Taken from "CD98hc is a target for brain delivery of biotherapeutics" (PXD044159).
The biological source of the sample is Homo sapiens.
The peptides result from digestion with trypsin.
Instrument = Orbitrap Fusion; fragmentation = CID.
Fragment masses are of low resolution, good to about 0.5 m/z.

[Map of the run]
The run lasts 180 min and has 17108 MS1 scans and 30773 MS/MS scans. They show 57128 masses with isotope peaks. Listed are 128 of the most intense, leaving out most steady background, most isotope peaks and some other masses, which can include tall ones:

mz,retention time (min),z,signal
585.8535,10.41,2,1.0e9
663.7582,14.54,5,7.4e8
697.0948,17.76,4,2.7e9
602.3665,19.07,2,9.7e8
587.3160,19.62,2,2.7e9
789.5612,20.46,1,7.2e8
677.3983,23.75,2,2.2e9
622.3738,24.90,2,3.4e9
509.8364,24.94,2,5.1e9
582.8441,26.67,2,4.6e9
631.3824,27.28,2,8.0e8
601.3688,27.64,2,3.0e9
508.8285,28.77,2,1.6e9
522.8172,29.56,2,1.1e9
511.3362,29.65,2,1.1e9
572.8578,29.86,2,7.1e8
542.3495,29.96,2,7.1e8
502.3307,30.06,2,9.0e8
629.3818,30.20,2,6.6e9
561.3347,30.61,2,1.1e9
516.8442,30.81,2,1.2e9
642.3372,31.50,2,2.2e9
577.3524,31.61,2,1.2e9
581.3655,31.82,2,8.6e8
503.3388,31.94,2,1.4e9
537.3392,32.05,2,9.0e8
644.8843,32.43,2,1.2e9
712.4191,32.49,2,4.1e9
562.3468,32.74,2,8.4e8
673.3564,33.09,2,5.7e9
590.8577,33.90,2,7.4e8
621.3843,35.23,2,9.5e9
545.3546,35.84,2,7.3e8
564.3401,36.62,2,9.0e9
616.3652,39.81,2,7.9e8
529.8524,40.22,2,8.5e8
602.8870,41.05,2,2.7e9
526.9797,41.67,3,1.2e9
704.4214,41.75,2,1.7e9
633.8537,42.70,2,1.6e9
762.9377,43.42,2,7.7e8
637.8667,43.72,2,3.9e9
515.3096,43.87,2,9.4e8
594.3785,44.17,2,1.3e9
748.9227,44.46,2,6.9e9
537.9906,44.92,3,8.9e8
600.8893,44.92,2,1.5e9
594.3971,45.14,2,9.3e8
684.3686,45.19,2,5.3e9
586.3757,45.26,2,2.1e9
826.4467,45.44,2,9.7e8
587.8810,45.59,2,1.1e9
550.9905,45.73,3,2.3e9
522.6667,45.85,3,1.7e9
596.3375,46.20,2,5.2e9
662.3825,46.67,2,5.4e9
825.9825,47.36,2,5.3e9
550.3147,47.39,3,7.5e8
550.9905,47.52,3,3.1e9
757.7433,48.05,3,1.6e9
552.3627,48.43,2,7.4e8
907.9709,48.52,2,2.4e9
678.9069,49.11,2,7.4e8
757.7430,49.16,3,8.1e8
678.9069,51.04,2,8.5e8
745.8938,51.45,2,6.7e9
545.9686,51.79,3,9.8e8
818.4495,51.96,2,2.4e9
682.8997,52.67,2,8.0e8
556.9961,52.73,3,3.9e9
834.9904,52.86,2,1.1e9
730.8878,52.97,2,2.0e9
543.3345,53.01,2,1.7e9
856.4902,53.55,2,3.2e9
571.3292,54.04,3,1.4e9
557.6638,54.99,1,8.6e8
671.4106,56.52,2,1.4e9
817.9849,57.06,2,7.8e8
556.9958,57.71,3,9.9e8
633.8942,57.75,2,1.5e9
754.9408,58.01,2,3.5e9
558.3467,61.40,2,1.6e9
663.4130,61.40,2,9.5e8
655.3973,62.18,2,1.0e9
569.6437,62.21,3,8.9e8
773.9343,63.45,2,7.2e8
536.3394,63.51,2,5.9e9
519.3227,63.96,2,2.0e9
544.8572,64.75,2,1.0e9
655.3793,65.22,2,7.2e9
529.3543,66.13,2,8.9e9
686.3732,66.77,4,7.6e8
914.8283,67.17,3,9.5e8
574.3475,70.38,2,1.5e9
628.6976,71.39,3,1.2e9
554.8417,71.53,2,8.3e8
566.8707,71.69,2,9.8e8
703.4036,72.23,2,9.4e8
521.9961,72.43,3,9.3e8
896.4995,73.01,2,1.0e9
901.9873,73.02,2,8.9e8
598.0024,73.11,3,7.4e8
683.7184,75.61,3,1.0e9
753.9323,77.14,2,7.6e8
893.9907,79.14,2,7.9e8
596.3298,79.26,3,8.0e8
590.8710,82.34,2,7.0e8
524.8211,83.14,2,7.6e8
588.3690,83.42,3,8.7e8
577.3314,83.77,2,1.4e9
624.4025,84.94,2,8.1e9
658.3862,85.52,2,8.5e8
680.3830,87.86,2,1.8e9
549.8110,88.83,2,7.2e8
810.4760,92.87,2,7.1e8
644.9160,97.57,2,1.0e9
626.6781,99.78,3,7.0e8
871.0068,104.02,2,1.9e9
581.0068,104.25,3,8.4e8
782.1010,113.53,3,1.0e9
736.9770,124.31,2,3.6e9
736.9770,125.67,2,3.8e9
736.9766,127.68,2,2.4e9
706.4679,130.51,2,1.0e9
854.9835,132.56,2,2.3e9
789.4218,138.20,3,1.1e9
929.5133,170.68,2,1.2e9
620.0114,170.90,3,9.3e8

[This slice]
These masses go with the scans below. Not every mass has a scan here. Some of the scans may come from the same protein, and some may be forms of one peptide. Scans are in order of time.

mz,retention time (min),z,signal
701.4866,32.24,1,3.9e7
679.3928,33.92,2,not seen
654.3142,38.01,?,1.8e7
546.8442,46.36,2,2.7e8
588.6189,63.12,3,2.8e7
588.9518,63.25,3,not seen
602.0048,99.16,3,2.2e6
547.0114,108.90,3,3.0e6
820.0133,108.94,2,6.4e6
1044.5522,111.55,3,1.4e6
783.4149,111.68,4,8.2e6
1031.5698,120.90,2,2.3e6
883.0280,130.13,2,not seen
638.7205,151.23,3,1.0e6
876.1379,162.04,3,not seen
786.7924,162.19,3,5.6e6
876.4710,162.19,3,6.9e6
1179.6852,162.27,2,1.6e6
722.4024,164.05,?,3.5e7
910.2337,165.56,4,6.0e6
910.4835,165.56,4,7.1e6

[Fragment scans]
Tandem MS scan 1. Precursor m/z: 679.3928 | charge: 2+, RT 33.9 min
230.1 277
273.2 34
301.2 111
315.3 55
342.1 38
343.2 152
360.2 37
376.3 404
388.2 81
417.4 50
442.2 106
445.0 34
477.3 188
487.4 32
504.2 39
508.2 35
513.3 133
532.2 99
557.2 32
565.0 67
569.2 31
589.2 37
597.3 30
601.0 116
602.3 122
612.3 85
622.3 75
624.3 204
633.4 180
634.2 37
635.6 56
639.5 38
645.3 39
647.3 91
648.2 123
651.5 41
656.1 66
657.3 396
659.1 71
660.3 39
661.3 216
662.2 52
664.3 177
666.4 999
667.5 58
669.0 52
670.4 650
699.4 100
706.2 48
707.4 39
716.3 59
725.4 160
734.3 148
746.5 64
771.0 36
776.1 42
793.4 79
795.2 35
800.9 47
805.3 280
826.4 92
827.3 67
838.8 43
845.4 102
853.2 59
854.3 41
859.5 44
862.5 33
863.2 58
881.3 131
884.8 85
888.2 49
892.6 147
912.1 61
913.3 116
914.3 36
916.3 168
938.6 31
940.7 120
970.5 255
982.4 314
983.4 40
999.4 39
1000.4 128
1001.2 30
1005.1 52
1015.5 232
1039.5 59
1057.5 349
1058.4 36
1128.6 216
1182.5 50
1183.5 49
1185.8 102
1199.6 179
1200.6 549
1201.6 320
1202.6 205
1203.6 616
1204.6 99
Best hit: [+229.1629]-ASGSTTFTK[+229.1629]
Reliability: near certain
From: Pre-mRNA-processing-splicing factor 8 (PRPF8, Q6P2Q9)
Peak assignments:
* 376.3 = y1
* 477.3 = y2
* 624.3 = y3
* 725.4 = y4
* 826.4 = y5
* 913.3 = y6
* 970.5 = y7
* 1057.5 = y8
* 301.2 = b1
* 388.2 = b2
* 532.2 = b4
* 633.4 = b5
* 734.3 = b6
* 881.3 = b7
* 982.4 = b8
* 1039.5 = y8-H2O
* 716.3 = b6-H2O
* 273.2 = a1
* 360.2 = a2
* 504.2 = a4
* 670.4 = precursor-H2O++
* 634.2 = b5 isotope
* 914.3 = y6 isotope
* 983.4 = b8 isotope
* 1058.4 = y8 isotope

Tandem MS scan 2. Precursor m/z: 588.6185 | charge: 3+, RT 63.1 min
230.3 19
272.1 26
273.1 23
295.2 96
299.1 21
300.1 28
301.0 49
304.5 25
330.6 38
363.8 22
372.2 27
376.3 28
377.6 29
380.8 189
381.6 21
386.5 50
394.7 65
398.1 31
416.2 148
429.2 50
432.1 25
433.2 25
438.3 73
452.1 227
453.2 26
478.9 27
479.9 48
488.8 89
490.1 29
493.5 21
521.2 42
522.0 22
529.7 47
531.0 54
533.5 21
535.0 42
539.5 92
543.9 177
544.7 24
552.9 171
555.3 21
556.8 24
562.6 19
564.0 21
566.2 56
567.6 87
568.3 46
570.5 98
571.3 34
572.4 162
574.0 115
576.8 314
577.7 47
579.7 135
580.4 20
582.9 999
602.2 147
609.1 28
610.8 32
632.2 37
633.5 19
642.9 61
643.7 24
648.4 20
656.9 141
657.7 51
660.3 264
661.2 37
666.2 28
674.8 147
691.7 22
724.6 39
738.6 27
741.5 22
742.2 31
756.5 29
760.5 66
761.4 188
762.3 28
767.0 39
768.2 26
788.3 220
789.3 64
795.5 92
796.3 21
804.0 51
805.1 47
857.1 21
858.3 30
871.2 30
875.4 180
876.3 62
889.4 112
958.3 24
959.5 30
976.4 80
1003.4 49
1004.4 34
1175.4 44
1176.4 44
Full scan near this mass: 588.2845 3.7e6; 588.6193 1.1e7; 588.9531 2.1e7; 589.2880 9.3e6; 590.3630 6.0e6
Best hit: [+229.1629]-ADWWTNTAHYNR
Reliability: near certain
From: Pre-mRNA-processing-splicing factor 8 (PRPF8, Q6P2Q9)
Peak assignments:
* 452.1 = y3
* 295.2 = y4++
* 660.3 = y5
* 761.4 = y6
* 875.4 = y7
* 976.4 = y8
* 674.8 = y10++
* 416.2 = b2
* 602.2 = b3
* 788.3 = b4
* 889.4 = b5
* 1003.4 = b6
* 552.9 = b7++
* 1175.4 = b8
* 656.9 = b9++
* 795.5 = b11++
* 272.1 = y2-NH3
* 543.9 = b7-H2O++
* 488.8 = y8++ or y11+++
* 579.7 = b8-H2O++ or b8-NH3++
* 582.9 = precursor-H2O+++
* 453.2 = y3 isotope
* 661.2 = y5 isotope
* 762.3 = y6 isotope
* 789.3 = b4 isotope
* 876.3 = y7 isotope
* 1004.4 = b6 isotope

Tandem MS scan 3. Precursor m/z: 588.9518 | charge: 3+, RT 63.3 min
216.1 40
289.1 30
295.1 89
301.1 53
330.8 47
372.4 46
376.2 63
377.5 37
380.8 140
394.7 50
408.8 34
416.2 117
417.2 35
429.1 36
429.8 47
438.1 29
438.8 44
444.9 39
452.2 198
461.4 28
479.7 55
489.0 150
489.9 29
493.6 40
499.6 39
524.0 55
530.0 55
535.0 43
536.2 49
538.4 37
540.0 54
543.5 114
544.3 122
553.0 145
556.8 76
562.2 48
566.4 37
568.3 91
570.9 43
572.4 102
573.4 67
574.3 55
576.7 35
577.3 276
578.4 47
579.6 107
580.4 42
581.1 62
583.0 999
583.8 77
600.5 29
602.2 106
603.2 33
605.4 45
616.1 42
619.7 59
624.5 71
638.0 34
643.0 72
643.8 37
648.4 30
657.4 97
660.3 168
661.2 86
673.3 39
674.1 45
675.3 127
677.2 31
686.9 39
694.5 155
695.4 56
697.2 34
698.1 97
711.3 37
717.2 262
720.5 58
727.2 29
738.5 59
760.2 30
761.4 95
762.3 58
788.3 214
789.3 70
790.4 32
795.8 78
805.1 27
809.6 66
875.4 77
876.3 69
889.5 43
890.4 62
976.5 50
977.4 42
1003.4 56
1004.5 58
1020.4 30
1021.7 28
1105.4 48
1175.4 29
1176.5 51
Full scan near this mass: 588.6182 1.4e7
Compared with scan 2, this peptide measures about 1.00 Da heavier. The peaks in common include scan 2's b3, b4, b5, b11++, y3, y4++, y5 and y6.
Best hit: [+229.1629]-ADWWTN[+0.9840]TAHYNR
Reliability: very likely
From: Pre-mRNA-processing-splicing factor 8 (PRPF8, Q6P2Q9)
Peak assignments:
* 289.1 = y2
* 452.2 = y3
* 295.1 = y4++
* 660.3 = y5
* 761.4 = y6
* 675.3 = y10++
* 301.1 = b1
* 416.2 = b2
* 602.2 = b3
* 788.3 = b4
* 889.5 = b5
* 1004.5 = b6
* 1105.4 = b7
* 1176.5 = b8
* 657.4 = b9++
* 795.8 = b11++
* 544.3 = b7-H2O++
* 489.0 = y11+++ or y8++
* 583.0 = precursor-H2O+++
* 417.2 = b2 isotope
* 603.2 = b3 isotope
* 661.2 = y5 isotope
* 762.3 = y6 isotope
* 789.3 = b4 isotope

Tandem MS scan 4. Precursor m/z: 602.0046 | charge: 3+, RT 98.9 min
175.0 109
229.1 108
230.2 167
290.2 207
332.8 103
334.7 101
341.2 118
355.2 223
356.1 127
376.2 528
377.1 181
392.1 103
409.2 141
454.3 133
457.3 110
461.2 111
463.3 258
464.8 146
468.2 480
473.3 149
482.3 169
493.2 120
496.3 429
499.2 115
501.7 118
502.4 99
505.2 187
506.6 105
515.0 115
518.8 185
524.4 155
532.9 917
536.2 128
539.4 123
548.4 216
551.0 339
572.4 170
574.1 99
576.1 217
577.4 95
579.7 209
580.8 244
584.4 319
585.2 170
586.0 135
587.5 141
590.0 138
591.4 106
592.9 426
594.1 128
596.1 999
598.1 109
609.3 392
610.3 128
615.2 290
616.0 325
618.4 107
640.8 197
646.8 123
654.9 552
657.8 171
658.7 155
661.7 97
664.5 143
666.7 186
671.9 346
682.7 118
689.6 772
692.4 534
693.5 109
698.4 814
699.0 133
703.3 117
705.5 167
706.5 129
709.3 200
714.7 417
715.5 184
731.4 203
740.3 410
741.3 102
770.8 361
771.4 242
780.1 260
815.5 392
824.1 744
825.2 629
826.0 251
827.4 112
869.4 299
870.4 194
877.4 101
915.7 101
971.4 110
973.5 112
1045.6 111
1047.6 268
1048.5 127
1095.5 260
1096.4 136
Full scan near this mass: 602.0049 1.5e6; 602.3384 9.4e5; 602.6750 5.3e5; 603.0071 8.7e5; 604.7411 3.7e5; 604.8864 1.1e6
Best hit: [+229.1629]-IRPLPEEMLSYAR
Reliability: near certain
From: Exosome complex component 10 (EXOSC10, Q01780)
Peak assignments:
* 175.0 = y1
* 409.2 = y3
* 496.3 = y4
* 609.3 = y5
* 740.3 = y6
* 869.4 = y7
* 1095.5 = y9
* 548.4 = y9++
* 731.4 = y12++
* 499.2 = b2
* 355.2 = b4++
* 468.2 = b6++
* 532.9 = b7++
* 654.9 = b9++
* 698.4 = b10++
* 780.1 = b11++
* 815.5 = b12++
* 229.1 = y2-NH3
* 596.1 = precursor-H2O+++
* 610.3 = y5 isotope
* 741.3 = y6 isotope
* 870.4 = y7 isotope
* 1096.4 = y9 isotope

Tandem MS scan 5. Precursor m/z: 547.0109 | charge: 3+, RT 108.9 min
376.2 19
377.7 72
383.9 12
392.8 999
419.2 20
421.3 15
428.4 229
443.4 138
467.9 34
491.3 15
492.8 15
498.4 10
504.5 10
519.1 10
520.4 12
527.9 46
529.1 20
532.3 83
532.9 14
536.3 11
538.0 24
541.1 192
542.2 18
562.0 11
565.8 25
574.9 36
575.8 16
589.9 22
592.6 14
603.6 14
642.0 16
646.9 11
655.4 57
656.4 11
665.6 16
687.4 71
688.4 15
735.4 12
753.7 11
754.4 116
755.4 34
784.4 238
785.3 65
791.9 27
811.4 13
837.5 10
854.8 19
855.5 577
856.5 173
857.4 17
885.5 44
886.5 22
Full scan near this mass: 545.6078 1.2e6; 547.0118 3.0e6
Best hit: [+229.1629]-AIQIVTPPVDK[+229.1629]
Reliability: near certain
From: Caspase-10 (CASP10, Q92851)
Peak assignments:
* 687.4 = y4
* 784.4 = y5
* 392.8 = y5++
* 885.5 = y6
* 443.4 = y6++
* 655.4 = b4
* 754.4 = b5
* 377.7 = b5++
* 855.5 = b6
* 428.4 = b6++
* 574.9 = b9++
* 419.2 = b6-H2O++
* 467.9 = b7-H2O++
* 565.8 = b9-H2O++
* 541.1 = precursor-H2O+++
* 656.4 = b4 isotope
* 688.4 = y4 isotope
* 755.4 = b5 isotope
* 785.3 = y5 isotope
* 856.5 = b6 isotope
* 886.5 = y6 isotope

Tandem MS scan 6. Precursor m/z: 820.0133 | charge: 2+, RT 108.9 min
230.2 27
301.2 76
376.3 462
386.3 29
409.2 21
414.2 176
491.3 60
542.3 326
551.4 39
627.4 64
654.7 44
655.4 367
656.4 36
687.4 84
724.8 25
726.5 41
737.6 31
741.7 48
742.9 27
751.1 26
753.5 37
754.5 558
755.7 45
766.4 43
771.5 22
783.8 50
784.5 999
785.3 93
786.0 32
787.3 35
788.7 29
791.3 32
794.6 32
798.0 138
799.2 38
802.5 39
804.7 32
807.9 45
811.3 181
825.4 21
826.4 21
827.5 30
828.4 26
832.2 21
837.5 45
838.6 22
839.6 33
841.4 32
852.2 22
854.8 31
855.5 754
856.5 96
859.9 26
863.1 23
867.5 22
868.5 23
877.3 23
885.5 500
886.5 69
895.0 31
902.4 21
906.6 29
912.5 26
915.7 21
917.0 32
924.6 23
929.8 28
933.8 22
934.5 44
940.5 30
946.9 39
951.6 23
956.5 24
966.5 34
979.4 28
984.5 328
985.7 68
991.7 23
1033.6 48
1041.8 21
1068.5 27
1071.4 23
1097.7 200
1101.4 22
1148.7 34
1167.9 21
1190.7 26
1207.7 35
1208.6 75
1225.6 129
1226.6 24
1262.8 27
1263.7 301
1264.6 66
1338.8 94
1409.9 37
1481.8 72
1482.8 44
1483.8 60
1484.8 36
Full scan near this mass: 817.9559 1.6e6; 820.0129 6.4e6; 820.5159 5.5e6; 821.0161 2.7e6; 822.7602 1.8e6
Same neutral mass as scan 5, in a different charge state and at about the same time. Recurring here: scan 5's b4, b5, b6, y4, y5 and y6.
Best hit: [+229.1629]-AIQIVTPPVDK[+229.1629]
Reliability: near certain
From: Caspase-10 (CASP10, Q92851)
Peak assignments:
* 376.3 = y1
* 491.3 = y2
* 687.4 = y4
* 784.5 = y5
* 885.5 = y6
* 984.5 = y7
* 1097.7 = y8
* 1225.6 = y9
* 1338.8 = y10
* 301.2 = b1
* 414.2 = b2
* 542.3 = b3
* 655.4 = b4
* 754.5 = b5
* 855.5 = b6
* 1148.7 = b9
* 1263.7 = b10
* 766.4 = y5-H2O
* 867.5 = y6-H2O
* 868.5 = y6-NH3
* 966.5 = y7-H2O
* 1207.7 = y9-H2O
* 837.5 = b6-H2O
* 934.5 = b7-H2O
* 386.3 = a2
* 627.4 = a4
* 726.5 = a5
* 827.5 = a6
* 924.6 = a7
* 811.3 = precursor-H2O++
* 656.4 = b4 isotope
* 785.3 = y5 isotope
* 856.5 = b6 isotope
* 886.5 = y6 isotope
* 985.7 = y7 isotope
* 1226.6 = y9 isotope
* 1264.6 = b10 isotope

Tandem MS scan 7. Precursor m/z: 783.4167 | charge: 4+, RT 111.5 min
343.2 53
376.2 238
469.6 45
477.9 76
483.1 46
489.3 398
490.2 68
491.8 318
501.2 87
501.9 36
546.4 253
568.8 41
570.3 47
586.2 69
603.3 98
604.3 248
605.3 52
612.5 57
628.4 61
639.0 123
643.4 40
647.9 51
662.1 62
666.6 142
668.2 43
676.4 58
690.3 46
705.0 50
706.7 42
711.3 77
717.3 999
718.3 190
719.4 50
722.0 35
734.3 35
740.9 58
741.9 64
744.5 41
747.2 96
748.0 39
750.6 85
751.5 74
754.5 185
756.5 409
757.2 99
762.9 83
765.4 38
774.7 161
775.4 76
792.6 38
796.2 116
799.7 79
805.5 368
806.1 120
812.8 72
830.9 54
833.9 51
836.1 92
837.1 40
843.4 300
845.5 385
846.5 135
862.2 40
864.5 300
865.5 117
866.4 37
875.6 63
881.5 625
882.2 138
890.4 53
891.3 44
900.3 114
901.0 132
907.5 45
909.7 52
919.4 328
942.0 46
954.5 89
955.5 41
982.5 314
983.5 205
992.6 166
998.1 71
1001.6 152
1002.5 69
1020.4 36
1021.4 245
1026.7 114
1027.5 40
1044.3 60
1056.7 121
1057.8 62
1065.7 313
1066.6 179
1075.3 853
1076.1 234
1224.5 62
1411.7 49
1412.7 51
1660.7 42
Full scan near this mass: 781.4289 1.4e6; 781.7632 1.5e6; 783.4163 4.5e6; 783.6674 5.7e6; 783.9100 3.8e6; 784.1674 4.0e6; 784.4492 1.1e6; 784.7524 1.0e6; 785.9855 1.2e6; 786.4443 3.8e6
Best hit: [+229.1629]-LVSGMQHPGSAGGVYETTQHFIDIK[+229.1629]
Reliability: near certain
From: Protein ERGIC-53 (LMAN1, P49257)
Peak assignments:
* 376.2 = y1
* 489.3 = y2
* 604.3 = y3
* 864.5 = y5
* 666.6 = y9++
* 890.4 = y13++
* 998.1 = y16++
* 1026.7 = y17++
* 1075.3 = y18++
* 762.9 = y19+++
* 343.2 = b1
* 845.5 = b6
* 982.5 = b7
* 491.8 = b7++
* 568.8 = b9++
* 647.9 = b11++
* 676.4 = b12++
* 705.0 = b13++
* 754.5 = b14++
* 836.1 = b15++
* 900.3 = b16++
* 1065.7 = b19++
* 756.5 = b20+++
* 843.4 = b22+++
* 942.0 = b17-H2O++
* 992.6 = b18-H2O++
* 1056.7 = b19-H2O++
* 501.2 = y6++ or a3
* 805.5 = y20+++ or b21+++
* 881.5 = b23+++ or y13-H2O++
* 919.4 = y14++ or b24+++
* 954.5 = y15++ or a7
* 1001.6 = y6 or b18++
* 490.2 = y2 isotope
* 605.3 = y3 isotope
* 865.5 = y5 isotope

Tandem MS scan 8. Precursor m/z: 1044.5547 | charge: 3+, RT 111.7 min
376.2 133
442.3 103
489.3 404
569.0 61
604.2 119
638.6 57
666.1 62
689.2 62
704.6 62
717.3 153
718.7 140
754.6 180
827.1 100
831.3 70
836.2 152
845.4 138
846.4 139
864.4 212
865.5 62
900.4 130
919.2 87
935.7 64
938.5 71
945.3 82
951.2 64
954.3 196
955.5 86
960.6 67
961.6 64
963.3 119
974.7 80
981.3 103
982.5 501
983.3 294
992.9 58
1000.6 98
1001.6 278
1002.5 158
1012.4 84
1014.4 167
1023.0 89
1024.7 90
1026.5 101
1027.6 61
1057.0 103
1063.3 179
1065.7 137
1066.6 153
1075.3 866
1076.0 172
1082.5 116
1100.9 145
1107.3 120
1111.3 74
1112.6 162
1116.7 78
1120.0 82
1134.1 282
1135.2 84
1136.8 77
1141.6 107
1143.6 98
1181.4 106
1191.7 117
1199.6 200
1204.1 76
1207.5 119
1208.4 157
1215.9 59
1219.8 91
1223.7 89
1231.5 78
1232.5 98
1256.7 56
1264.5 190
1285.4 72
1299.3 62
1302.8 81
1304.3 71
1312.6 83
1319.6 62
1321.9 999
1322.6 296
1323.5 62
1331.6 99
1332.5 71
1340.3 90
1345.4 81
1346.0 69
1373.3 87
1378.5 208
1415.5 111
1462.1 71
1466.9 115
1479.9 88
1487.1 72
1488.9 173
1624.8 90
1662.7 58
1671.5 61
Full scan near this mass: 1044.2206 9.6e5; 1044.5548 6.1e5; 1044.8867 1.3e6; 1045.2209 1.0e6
Best hit: [+229.1629]-LVSGMQHPGSAGGVYETTQHFIDIK[+229.1629] at M+1
Reliability: near certain
From: Protein ERGIC-53 (LMAN1, P49257)
Peak assignments:
* 376.2 = y1
* 489.3 = y2
* 604.2 = y3
* 864.4 = y5
* 1001.6 = y6
* 1331.6 = y9
* 1026.5 = y17++
* 1075.3 = y18++
* 1143.6 = y19++
* 1345.4 = y23++
* 442.3 = b2
* 845.4 = b6
* 982.5 = b7
* 754.6 = b14++
* 836.2 = b15++
* 900.4 = b16++
* 951.2 = b17++
* 1065.7 = b19++
* 1134.1 = b20++
* 1321.9 = b23++
* 846.4 = y5-H2O
* 1112.6 = y7-NH3
* 1312.6 = b23-H2O++
* 717.3 = b5 or y4
* 919.2 = y14++ or b24+++
* 1207.5 = b21++ or y20++
* 865.5 = y5 isotope
* 983.3 = b7 isotope
* 1002.5 = y6 isotope
* 1332.5 = y9 isotope

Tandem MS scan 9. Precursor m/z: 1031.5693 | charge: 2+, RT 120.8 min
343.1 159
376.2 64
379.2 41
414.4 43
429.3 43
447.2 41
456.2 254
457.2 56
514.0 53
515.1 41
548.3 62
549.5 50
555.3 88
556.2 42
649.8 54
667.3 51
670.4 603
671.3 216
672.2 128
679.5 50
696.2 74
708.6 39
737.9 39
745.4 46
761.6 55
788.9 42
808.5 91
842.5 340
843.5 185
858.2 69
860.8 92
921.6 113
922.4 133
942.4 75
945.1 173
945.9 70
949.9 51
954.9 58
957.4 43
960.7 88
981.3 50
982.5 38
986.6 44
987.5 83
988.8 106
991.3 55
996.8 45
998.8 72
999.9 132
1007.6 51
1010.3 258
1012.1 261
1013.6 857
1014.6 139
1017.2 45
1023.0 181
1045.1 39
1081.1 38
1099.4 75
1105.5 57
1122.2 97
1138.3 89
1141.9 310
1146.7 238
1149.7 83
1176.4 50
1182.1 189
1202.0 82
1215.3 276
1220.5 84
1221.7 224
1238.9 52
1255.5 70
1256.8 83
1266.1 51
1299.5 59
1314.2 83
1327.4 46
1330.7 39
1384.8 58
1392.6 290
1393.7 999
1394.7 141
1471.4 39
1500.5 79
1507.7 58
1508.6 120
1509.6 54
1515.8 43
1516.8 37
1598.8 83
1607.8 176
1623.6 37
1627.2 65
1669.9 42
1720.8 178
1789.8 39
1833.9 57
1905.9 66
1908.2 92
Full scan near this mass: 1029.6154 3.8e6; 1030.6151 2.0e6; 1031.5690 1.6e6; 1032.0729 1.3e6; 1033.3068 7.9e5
Best hit: [+229.1629]-LIVDHNIADYMTAK[+229.1629]
Reliability: near certain
From: Pre-mRNA-processing-splicing factor 8 (PRPF8, Q6P2Q9)
Peak assignments:
* 376.2 = y1
* 447.2 = y2
* 548.3 = y3
* 679.5 = y4
* 842.5 = y5
* 957.4 = y6
* 1141.9 = y8
* 1255.5 = y9
* 1392.6 = y10
* 1507.7 = y11
* 860.8 = y13++
* 343.1 = b1
* 456.2 = b2
* 555.3 = b3
* 670.4 = b4
* 921.6 = b6
* 1105.5 = b8
* 1220.5 = b9
* 808.5 = b12++
* 429.3 = y2-H2O
* 1598.8 = b12-NH3
* 1669.9 = b13-NH3
* 457.2 = b2 isotope
* 556.2 = b3 isotope
* 671.3 = b4 isotope
* 843.5 = y5 isotope

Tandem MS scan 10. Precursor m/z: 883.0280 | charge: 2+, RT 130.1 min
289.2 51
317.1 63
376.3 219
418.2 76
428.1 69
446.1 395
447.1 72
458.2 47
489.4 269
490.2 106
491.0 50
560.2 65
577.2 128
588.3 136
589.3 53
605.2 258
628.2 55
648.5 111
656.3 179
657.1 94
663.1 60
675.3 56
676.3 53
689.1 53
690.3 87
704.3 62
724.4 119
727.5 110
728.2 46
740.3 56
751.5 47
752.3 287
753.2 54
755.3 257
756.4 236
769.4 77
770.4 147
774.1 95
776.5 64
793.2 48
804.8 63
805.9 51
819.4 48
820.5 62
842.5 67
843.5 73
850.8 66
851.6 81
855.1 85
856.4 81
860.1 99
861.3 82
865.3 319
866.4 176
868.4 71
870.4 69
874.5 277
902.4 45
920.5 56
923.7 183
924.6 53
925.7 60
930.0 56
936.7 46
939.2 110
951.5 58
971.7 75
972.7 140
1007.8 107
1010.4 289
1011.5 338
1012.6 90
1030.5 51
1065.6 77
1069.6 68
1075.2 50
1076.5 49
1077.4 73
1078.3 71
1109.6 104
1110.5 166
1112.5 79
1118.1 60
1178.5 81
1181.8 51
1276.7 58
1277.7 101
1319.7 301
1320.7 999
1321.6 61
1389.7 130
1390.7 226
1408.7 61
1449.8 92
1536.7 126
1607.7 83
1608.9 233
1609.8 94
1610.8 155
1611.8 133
Best hit: [+229.1629]-SEPLVSFSTVLK[+229.1629]
Reliability: near certain
From: Norrin (NDP, Q00604)
Peak assignments:
* 376.3 = y1
* 489.4 = y2
* 588.3 = y3
* 776.5 = y5
* 923.7 = y6
* 1010.4 = y7
* 1109.6 = y8
* 1319.7 = y10
* 317.1 = b1
* 446.1 = b2
* 656.3 = b4
* 755.3 = b5
* 842.5 = b6
* 1076.5 = b8
* 1276.7 = b10
* 1389.7 = b11
* 428.1 = b2-H2O
* 289.2 = a1
* 418.2 = a2
* 628.2 = a4
* 727.5 = a5
* 447.1 = b2 isotope
* 490.2 = y2 isotope
* 589.3 = y3 isotope
* 924.6 = y6 isotope

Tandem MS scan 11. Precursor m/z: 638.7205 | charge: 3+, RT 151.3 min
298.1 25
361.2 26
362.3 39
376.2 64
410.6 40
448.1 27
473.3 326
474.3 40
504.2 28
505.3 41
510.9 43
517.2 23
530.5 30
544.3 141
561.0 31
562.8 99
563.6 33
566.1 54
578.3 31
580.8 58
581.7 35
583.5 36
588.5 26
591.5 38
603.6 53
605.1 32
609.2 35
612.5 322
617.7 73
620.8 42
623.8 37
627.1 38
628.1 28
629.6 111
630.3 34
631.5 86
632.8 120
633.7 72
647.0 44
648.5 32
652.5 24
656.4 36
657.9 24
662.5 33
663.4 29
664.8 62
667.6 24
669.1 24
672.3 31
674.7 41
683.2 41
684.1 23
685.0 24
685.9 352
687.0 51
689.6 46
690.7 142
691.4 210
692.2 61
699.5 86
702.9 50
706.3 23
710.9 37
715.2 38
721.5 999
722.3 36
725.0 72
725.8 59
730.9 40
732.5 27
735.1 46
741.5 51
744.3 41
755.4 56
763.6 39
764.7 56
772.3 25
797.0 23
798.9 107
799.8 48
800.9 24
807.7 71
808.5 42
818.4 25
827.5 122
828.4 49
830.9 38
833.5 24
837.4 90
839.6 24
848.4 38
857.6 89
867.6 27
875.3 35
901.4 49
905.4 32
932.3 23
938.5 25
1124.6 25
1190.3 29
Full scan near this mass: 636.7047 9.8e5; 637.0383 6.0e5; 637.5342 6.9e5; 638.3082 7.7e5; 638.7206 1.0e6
Best hit: [+229.1629]-VSGLIQPAEVFAPK[+229.1629]
Reliability: near certain
From: Myotubularin-related protein 13 (SBF2, Q86WG5)
Peak assignments:
* 376.2 = y1
* 544.3 = y3
* 691.4 = y4
* 699.5 = b5
* 827.5 = b6
* 1124.6 = b9
* 562.8 = b9++
* 612.5 = b10++
* 685.9 = b11++
* 473.3 = y2 or b3
* 721.5 = b12++ or y11++
* 632.8 = precursor-H2O+++
* 692.2 = y4 isotope
* 828.4 = b6 isotope

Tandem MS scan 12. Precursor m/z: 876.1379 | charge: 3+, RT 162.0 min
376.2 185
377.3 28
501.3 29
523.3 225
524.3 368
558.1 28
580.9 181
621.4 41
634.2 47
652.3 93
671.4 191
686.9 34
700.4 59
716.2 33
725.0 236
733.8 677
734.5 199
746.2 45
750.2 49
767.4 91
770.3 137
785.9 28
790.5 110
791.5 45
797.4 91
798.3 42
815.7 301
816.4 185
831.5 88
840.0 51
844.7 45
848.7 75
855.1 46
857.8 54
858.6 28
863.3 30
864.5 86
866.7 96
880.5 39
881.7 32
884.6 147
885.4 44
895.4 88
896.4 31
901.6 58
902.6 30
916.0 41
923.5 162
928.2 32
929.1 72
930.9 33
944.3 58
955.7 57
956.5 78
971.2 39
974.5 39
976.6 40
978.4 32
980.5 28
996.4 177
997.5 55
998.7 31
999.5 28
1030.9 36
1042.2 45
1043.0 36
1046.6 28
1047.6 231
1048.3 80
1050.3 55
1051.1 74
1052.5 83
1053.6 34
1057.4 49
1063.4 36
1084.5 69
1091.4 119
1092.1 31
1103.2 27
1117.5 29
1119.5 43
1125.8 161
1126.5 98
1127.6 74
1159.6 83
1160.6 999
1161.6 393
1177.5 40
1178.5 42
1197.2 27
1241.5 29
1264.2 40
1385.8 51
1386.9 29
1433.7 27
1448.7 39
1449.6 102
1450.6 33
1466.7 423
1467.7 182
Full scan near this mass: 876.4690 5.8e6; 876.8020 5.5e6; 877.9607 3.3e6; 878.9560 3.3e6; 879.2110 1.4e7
Best hit: [+229.1629]-TNLIVNYLPQNMTQDEFK[+229.1629]
Reliability: near certain
From: ELAV-like protein 3 (ELAVL3, Q14576)
Peak assignments:
* 376.2 = y1
* 523.3 = y2
* 652.3 = y3
* 767.4 = y4
* 895.4 = y5
* 996.4 = y6
* 1241.5 = y8
* 1466.7 = y10
* 733.8 = y10++
* 790.5 = y11++
* 929.1 = y13++
* 1091.4 = y16++
* 671.4 = b4
* 770.3 = b5
* 884.6 = b6
* 1047.6 = b7
* 524.3 = b7++
* 1160.6 = b8
* 580.9 = b8++
* 1385.8 = b10
* 815.7 = b12++
* 866.7 = b13++
* 1052.5 = b16++
* 1125.8 = b17++
* 1448.7 = y10-H2O
* 1449.6 = y10-NH3
* 725.0 = y10-H2O++
* 377.3 = y1 isotope
* 885.4 = b6 isotope
* 896.4 = y5 isotope
* 997.5 = y6 isotope
* 1161.6 = b8 isotope
* 1386.9 = b10 isotope
* 1450.6 = y10-NH3 isotope
* 1467.7 = y10 isotope

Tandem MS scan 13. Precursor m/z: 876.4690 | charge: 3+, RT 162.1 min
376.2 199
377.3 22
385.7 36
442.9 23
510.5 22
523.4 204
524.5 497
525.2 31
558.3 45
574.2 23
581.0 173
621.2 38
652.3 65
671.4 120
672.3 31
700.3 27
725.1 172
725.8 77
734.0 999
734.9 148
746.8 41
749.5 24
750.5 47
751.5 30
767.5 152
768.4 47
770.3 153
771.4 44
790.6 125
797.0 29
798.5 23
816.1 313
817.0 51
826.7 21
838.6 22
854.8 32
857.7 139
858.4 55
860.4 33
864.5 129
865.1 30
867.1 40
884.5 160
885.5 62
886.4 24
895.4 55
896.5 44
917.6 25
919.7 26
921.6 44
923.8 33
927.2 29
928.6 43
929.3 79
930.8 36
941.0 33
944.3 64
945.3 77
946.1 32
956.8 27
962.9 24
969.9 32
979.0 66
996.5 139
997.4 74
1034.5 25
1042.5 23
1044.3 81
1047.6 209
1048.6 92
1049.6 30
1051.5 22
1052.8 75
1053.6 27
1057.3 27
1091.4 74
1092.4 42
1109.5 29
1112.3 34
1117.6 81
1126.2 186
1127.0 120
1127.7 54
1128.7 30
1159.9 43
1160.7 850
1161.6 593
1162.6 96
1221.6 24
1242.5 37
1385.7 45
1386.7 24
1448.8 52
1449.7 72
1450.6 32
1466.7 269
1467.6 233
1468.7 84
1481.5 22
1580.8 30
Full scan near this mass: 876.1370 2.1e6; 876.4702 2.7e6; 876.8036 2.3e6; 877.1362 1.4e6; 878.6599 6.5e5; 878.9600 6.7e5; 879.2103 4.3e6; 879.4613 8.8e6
Best hit: [+229.1629]-TNLIVNYLPQNMTQDEFK[+229.1629] at M+1
Reliability: likely
From: ELAV-like protein 3 (ELAVL3, Q14576), if the peptide is right
Peak assignments:
* 376.2 = y1
* 523.4 = y2
* 652.3 = y3
* 767.5 = y4
* 895.4 = y5
* 996.5 = y6
* 1466.7 = y10
* 734.0 = y10++
* 790.6 = y11++
* 558.3 = b3
* 671.4 = b4
* 770.3 = b5
* 884.5 = b6
* 1047.6 = b7
* 524.5 = b7++
* 1160.7 = b8
* 581.0 = b8++
* 1385.7 = b10
* 816.1 = b12++
* 1126.2 = b17++
* 725.1 = y10-H2O++
* 857.7 = b13-H2O++
* 377.3 = y1 isotope
* 672.3 = b4 isotope
* 768.4 = y4 isotope
* 771.4 = b5 isotope
* 885.5 = b6 isotope
* 997.4 = y6 isotope
* 1048.6 = b7 isotope
* 1161.6 = b8 isotope
* 1386.7 = b10 isotope
* 1467.6 = y10 isotope

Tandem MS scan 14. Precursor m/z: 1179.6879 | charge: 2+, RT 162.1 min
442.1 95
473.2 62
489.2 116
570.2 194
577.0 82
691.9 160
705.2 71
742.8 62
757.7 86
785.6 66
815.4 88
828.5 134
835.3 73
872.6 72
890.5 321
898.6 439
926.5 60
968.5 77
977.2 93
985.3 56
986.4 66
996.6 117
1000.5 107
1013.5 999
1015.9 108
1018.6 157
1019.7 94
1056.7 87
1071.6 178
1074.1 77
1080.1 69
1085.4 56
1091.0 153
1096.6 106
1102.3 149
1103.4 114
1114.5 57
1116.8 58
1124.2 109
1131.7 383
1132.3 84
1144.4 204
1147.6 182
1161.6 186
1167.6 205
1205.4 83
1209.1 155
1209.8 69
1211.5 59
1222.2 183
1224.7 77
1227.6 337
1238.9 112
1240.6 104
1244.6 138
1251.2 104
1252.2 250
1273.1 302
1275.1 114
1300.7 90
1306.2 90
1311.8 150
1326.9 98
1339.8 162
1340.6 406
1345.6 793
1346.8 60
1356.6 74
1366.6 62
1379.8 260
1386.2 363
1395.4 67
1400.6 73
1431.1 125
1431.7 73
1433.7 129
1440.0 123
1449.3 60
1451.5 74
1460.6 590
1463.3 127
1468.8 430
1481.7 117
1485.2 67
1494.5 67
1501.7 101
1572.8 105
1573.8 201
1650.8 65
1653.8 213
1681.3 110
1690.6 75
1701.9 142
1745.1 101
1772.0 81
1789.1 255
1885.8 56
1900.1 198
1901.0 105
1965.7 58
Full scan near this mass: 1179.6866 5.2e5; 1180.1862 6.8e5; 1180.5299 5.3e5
Best hit: [+229.1629]-VLQSQLDTLLQGQESIK[+229.1629]
Reliability: near certain
From: Tripartite motif-containing protein 2 (TRIM2, Q9C040)
Peak assignments:
* 489.2 = y2
* 705.2 = y4
* 890.5 = y6
* 1018.6 = y7
* 1131.7 = y8
* 1244.6 = y9
* 1345.6 = y10
* 1460.6 = y11
* 1573.8 = y12
* 1701.9 = y13
* 1789.1 = y14
* 442.1 = b2
* 570.2 = b3
* 898.6 = b6
* 1013.5 = b7
* 1227.6 = b9
* 1340.6 = b10
* 1468.8 = b11
* 1653.8 = b13
* 815.4 = y5-H2O
* 872.6 = y6-H2O
* 1000.5 = y7-H2O
* 996.6 = b7-NH3
* 1096.6 = b8-H2O
* 1209.8 = b9-H2O
* 1019.7 = y7 isotope
* 1346.8 = y10 isotope

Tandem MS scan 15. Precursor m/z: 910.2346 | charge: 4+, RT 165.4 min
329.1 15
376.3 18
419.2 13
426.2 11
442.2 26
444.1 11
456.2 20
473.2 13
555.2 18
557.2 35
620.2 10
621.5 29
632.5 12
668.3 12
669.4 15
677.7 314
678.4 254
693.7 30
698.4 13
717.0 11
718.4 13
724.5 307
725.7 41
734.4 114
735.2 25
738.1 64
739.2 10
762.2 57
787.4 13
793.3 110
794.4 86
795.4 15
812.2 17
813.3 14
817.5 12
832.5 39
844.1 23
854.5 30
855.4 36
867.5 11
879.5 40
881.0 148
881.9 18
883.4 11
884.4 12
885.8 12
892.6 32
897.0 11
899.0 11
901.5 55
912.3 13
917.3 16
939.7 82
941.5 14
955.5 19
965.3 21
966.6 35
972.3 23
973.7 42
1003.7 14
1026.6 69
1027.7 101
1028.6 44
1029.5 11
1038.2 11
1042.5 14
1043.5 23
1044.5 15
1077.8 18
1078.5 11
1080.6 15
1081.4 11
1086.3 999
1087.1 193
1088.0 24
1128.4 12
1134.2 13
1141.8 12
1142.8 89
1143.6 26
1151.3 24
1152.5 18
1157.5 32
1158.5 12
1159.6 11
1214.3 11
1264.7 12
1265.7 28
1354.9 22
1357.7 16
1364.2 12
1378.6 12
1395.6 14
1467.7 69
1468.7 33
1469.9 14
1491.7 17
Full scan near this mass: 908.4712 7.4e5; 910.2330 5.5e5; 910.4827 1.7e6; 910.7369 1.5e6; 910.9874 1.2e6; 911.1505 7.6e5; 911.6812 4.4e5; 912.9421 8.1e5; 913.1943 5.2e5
Best hit: [+229.1629]-DQPQNVSENLLPQNAPNYWYLQGLIHK[+229.1629]
Reliability: very likely
From: Interferon-induced protein with tetratricopeptide repeats 3 (IFIT3, O14879)
Peak assignments:
* 832.5 = y11++
* 973.7 = y14++
* 1086.3 = y16++
* 724.5 = y16+++
* 1142.8 = y17++
* 762.2 = y17+++
* 677.7 = b10++
* 1467.7 = b11
* 734.4 = b11++
* 939.7 = b15++
* 881.0 = y12++ or y20+++
* 1468.7 = b11 isotope

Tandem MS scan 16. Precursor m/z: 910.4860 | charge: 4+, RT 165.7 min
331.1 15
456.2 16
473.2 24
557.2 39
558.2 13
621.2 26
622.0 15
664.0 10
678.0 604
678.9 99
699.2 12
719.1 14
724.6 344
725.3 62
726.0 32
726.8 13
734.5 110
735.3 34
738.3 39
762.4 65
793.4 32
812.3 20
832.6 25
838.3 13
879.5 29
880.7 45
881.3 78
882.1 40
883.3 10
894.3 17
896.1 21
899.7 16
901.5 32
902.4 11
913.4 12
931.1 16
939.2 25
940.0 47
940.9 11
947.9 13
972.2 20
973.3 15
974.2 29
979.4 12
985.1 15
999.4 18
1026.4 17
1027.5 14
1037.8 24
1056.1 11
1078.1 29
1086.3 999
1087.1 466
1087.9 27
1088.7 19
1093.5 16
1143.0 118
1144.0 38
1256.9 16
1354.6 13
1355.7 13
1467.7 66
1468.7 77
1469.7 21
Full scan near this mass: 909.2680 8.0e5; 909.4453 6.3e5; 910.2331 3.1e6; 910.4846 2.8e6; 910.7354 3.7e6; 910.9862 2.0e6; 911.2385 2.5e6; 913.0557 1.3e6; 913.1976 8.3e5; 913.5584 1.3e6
Best hit: [+229.1629]-DQPQNVSENLLPQNAPNYWYLQGLIHK[+229.1629] at M+1
Reliability: toss-up
Other candidates: [+229.1629]-DQPQNVSENLLPQN[+0.9840]APNYWYLQGLIHK[+229.1629] (long shot); [+229.1629]-DQPQNVSENLLPQ[+0.9840]NAPNYWYLQGLIHK[+229.1629] (long shot)
From: Interferon-induced protein with tetratricopeptide repeats 3 (IFIT3, O14879), if the peptide is right
Peak assignments, assuming the first:
* 832.6 = y11++
* 1086.3 = y16++
* 724.6 = y16+++
* 1143.0 = y17++
* 762.4 = y17+++
* 473.2 = b2
* 678.0 = b10++
* 1467.7 = b11
* 734.5 = b11++

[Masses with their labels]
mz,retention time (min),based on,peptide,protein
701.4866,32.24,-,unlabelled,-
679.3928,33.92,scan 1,[+229.1629]-ASGSTTFTK[+229.1629],PRPF8
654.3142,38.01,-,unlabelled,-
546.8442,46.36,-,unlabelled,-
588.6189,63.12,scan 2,[+229.1629]-ADWWTNTAHYNR,PRPF8
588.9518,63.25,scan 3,[+229.1629]-ADWWTN[+0.9840]TAHYNR,PRPF8
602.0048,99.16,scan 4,[+229.1629]-IRPLPEEMLSYAR,EXOSC10
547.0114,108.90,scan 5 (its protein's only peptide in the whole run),[+229.1629]-AIQIVTPPVDK[+229.1629],CASP10 (rests on one peptide)
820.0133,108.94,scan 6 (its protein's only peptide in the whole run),[+229.1629]-AIQIVTPPVDK[+229.1629],CASP10 (rests on one peptide)
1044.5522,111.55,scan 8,[+229.1629]-LVSGMQHPGSAGGVYETTQHFIDIK[+229.1629] at M+1,LMAN1
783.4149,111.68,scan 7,[+229.1629]-LVSGMQHPGSAGGVYETTQHFIDIK[+229.1629],LMAN1
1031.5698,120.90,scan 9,[+229.1629]-LIVDHNIADYMTAK[+229.1629],PRPF8
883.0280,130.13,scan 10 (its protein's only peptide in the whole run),[+229.1629]-SEPLVSFSTVLK[+229.1629],NDP (rests on one peptide)
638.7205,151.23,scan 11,[+229.1629]-VSGLIQPAEVFAPK[+229.1629],SBF2
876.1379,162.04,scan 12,[+229.1629]-TNLIVNYLPQNMTQDEFK[+229.1629],ELAVL3
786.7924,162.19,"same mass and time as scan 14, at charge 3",[+229.1629]-VLQSQLDTLLQGQESIK[+229.1629],TRIM2
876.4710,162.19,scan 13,[+229.1629]-TNLIVNYLPQNMTQDEFK[+229.1629] at M+1 (uncertain),"ELAVL3, if the peptide is right"
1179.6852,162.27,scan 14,[+229.1629]-VLQSQLDTLLQGQESIK[+229.1629],TRIM2
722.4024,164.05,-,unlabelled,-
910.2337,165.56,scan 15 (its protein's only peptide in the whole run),[+229.1629]-DQPQNVSENLLPQNAPNYWYLQGLIHK[+229.1629],IFIT3 (rests on one peptide)
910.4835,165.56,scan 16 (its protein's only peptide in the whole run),[+229.1629]-DQPQNVSENLLPQNAPNYWYLQGLIHK[+229.1629] at M+1 (uncertain),"IFIT3, if the peptide is right (rests on one peptide)"

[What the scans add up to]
- Scans 1, 2, 3 and 9: 3 peptides of Pre-mRNA-processing-splicing factor 8 (PRPF8, Q6P2Q9). These scans cover residues 747-758, 999-1012 and 1250-1258 of its 2335 residues.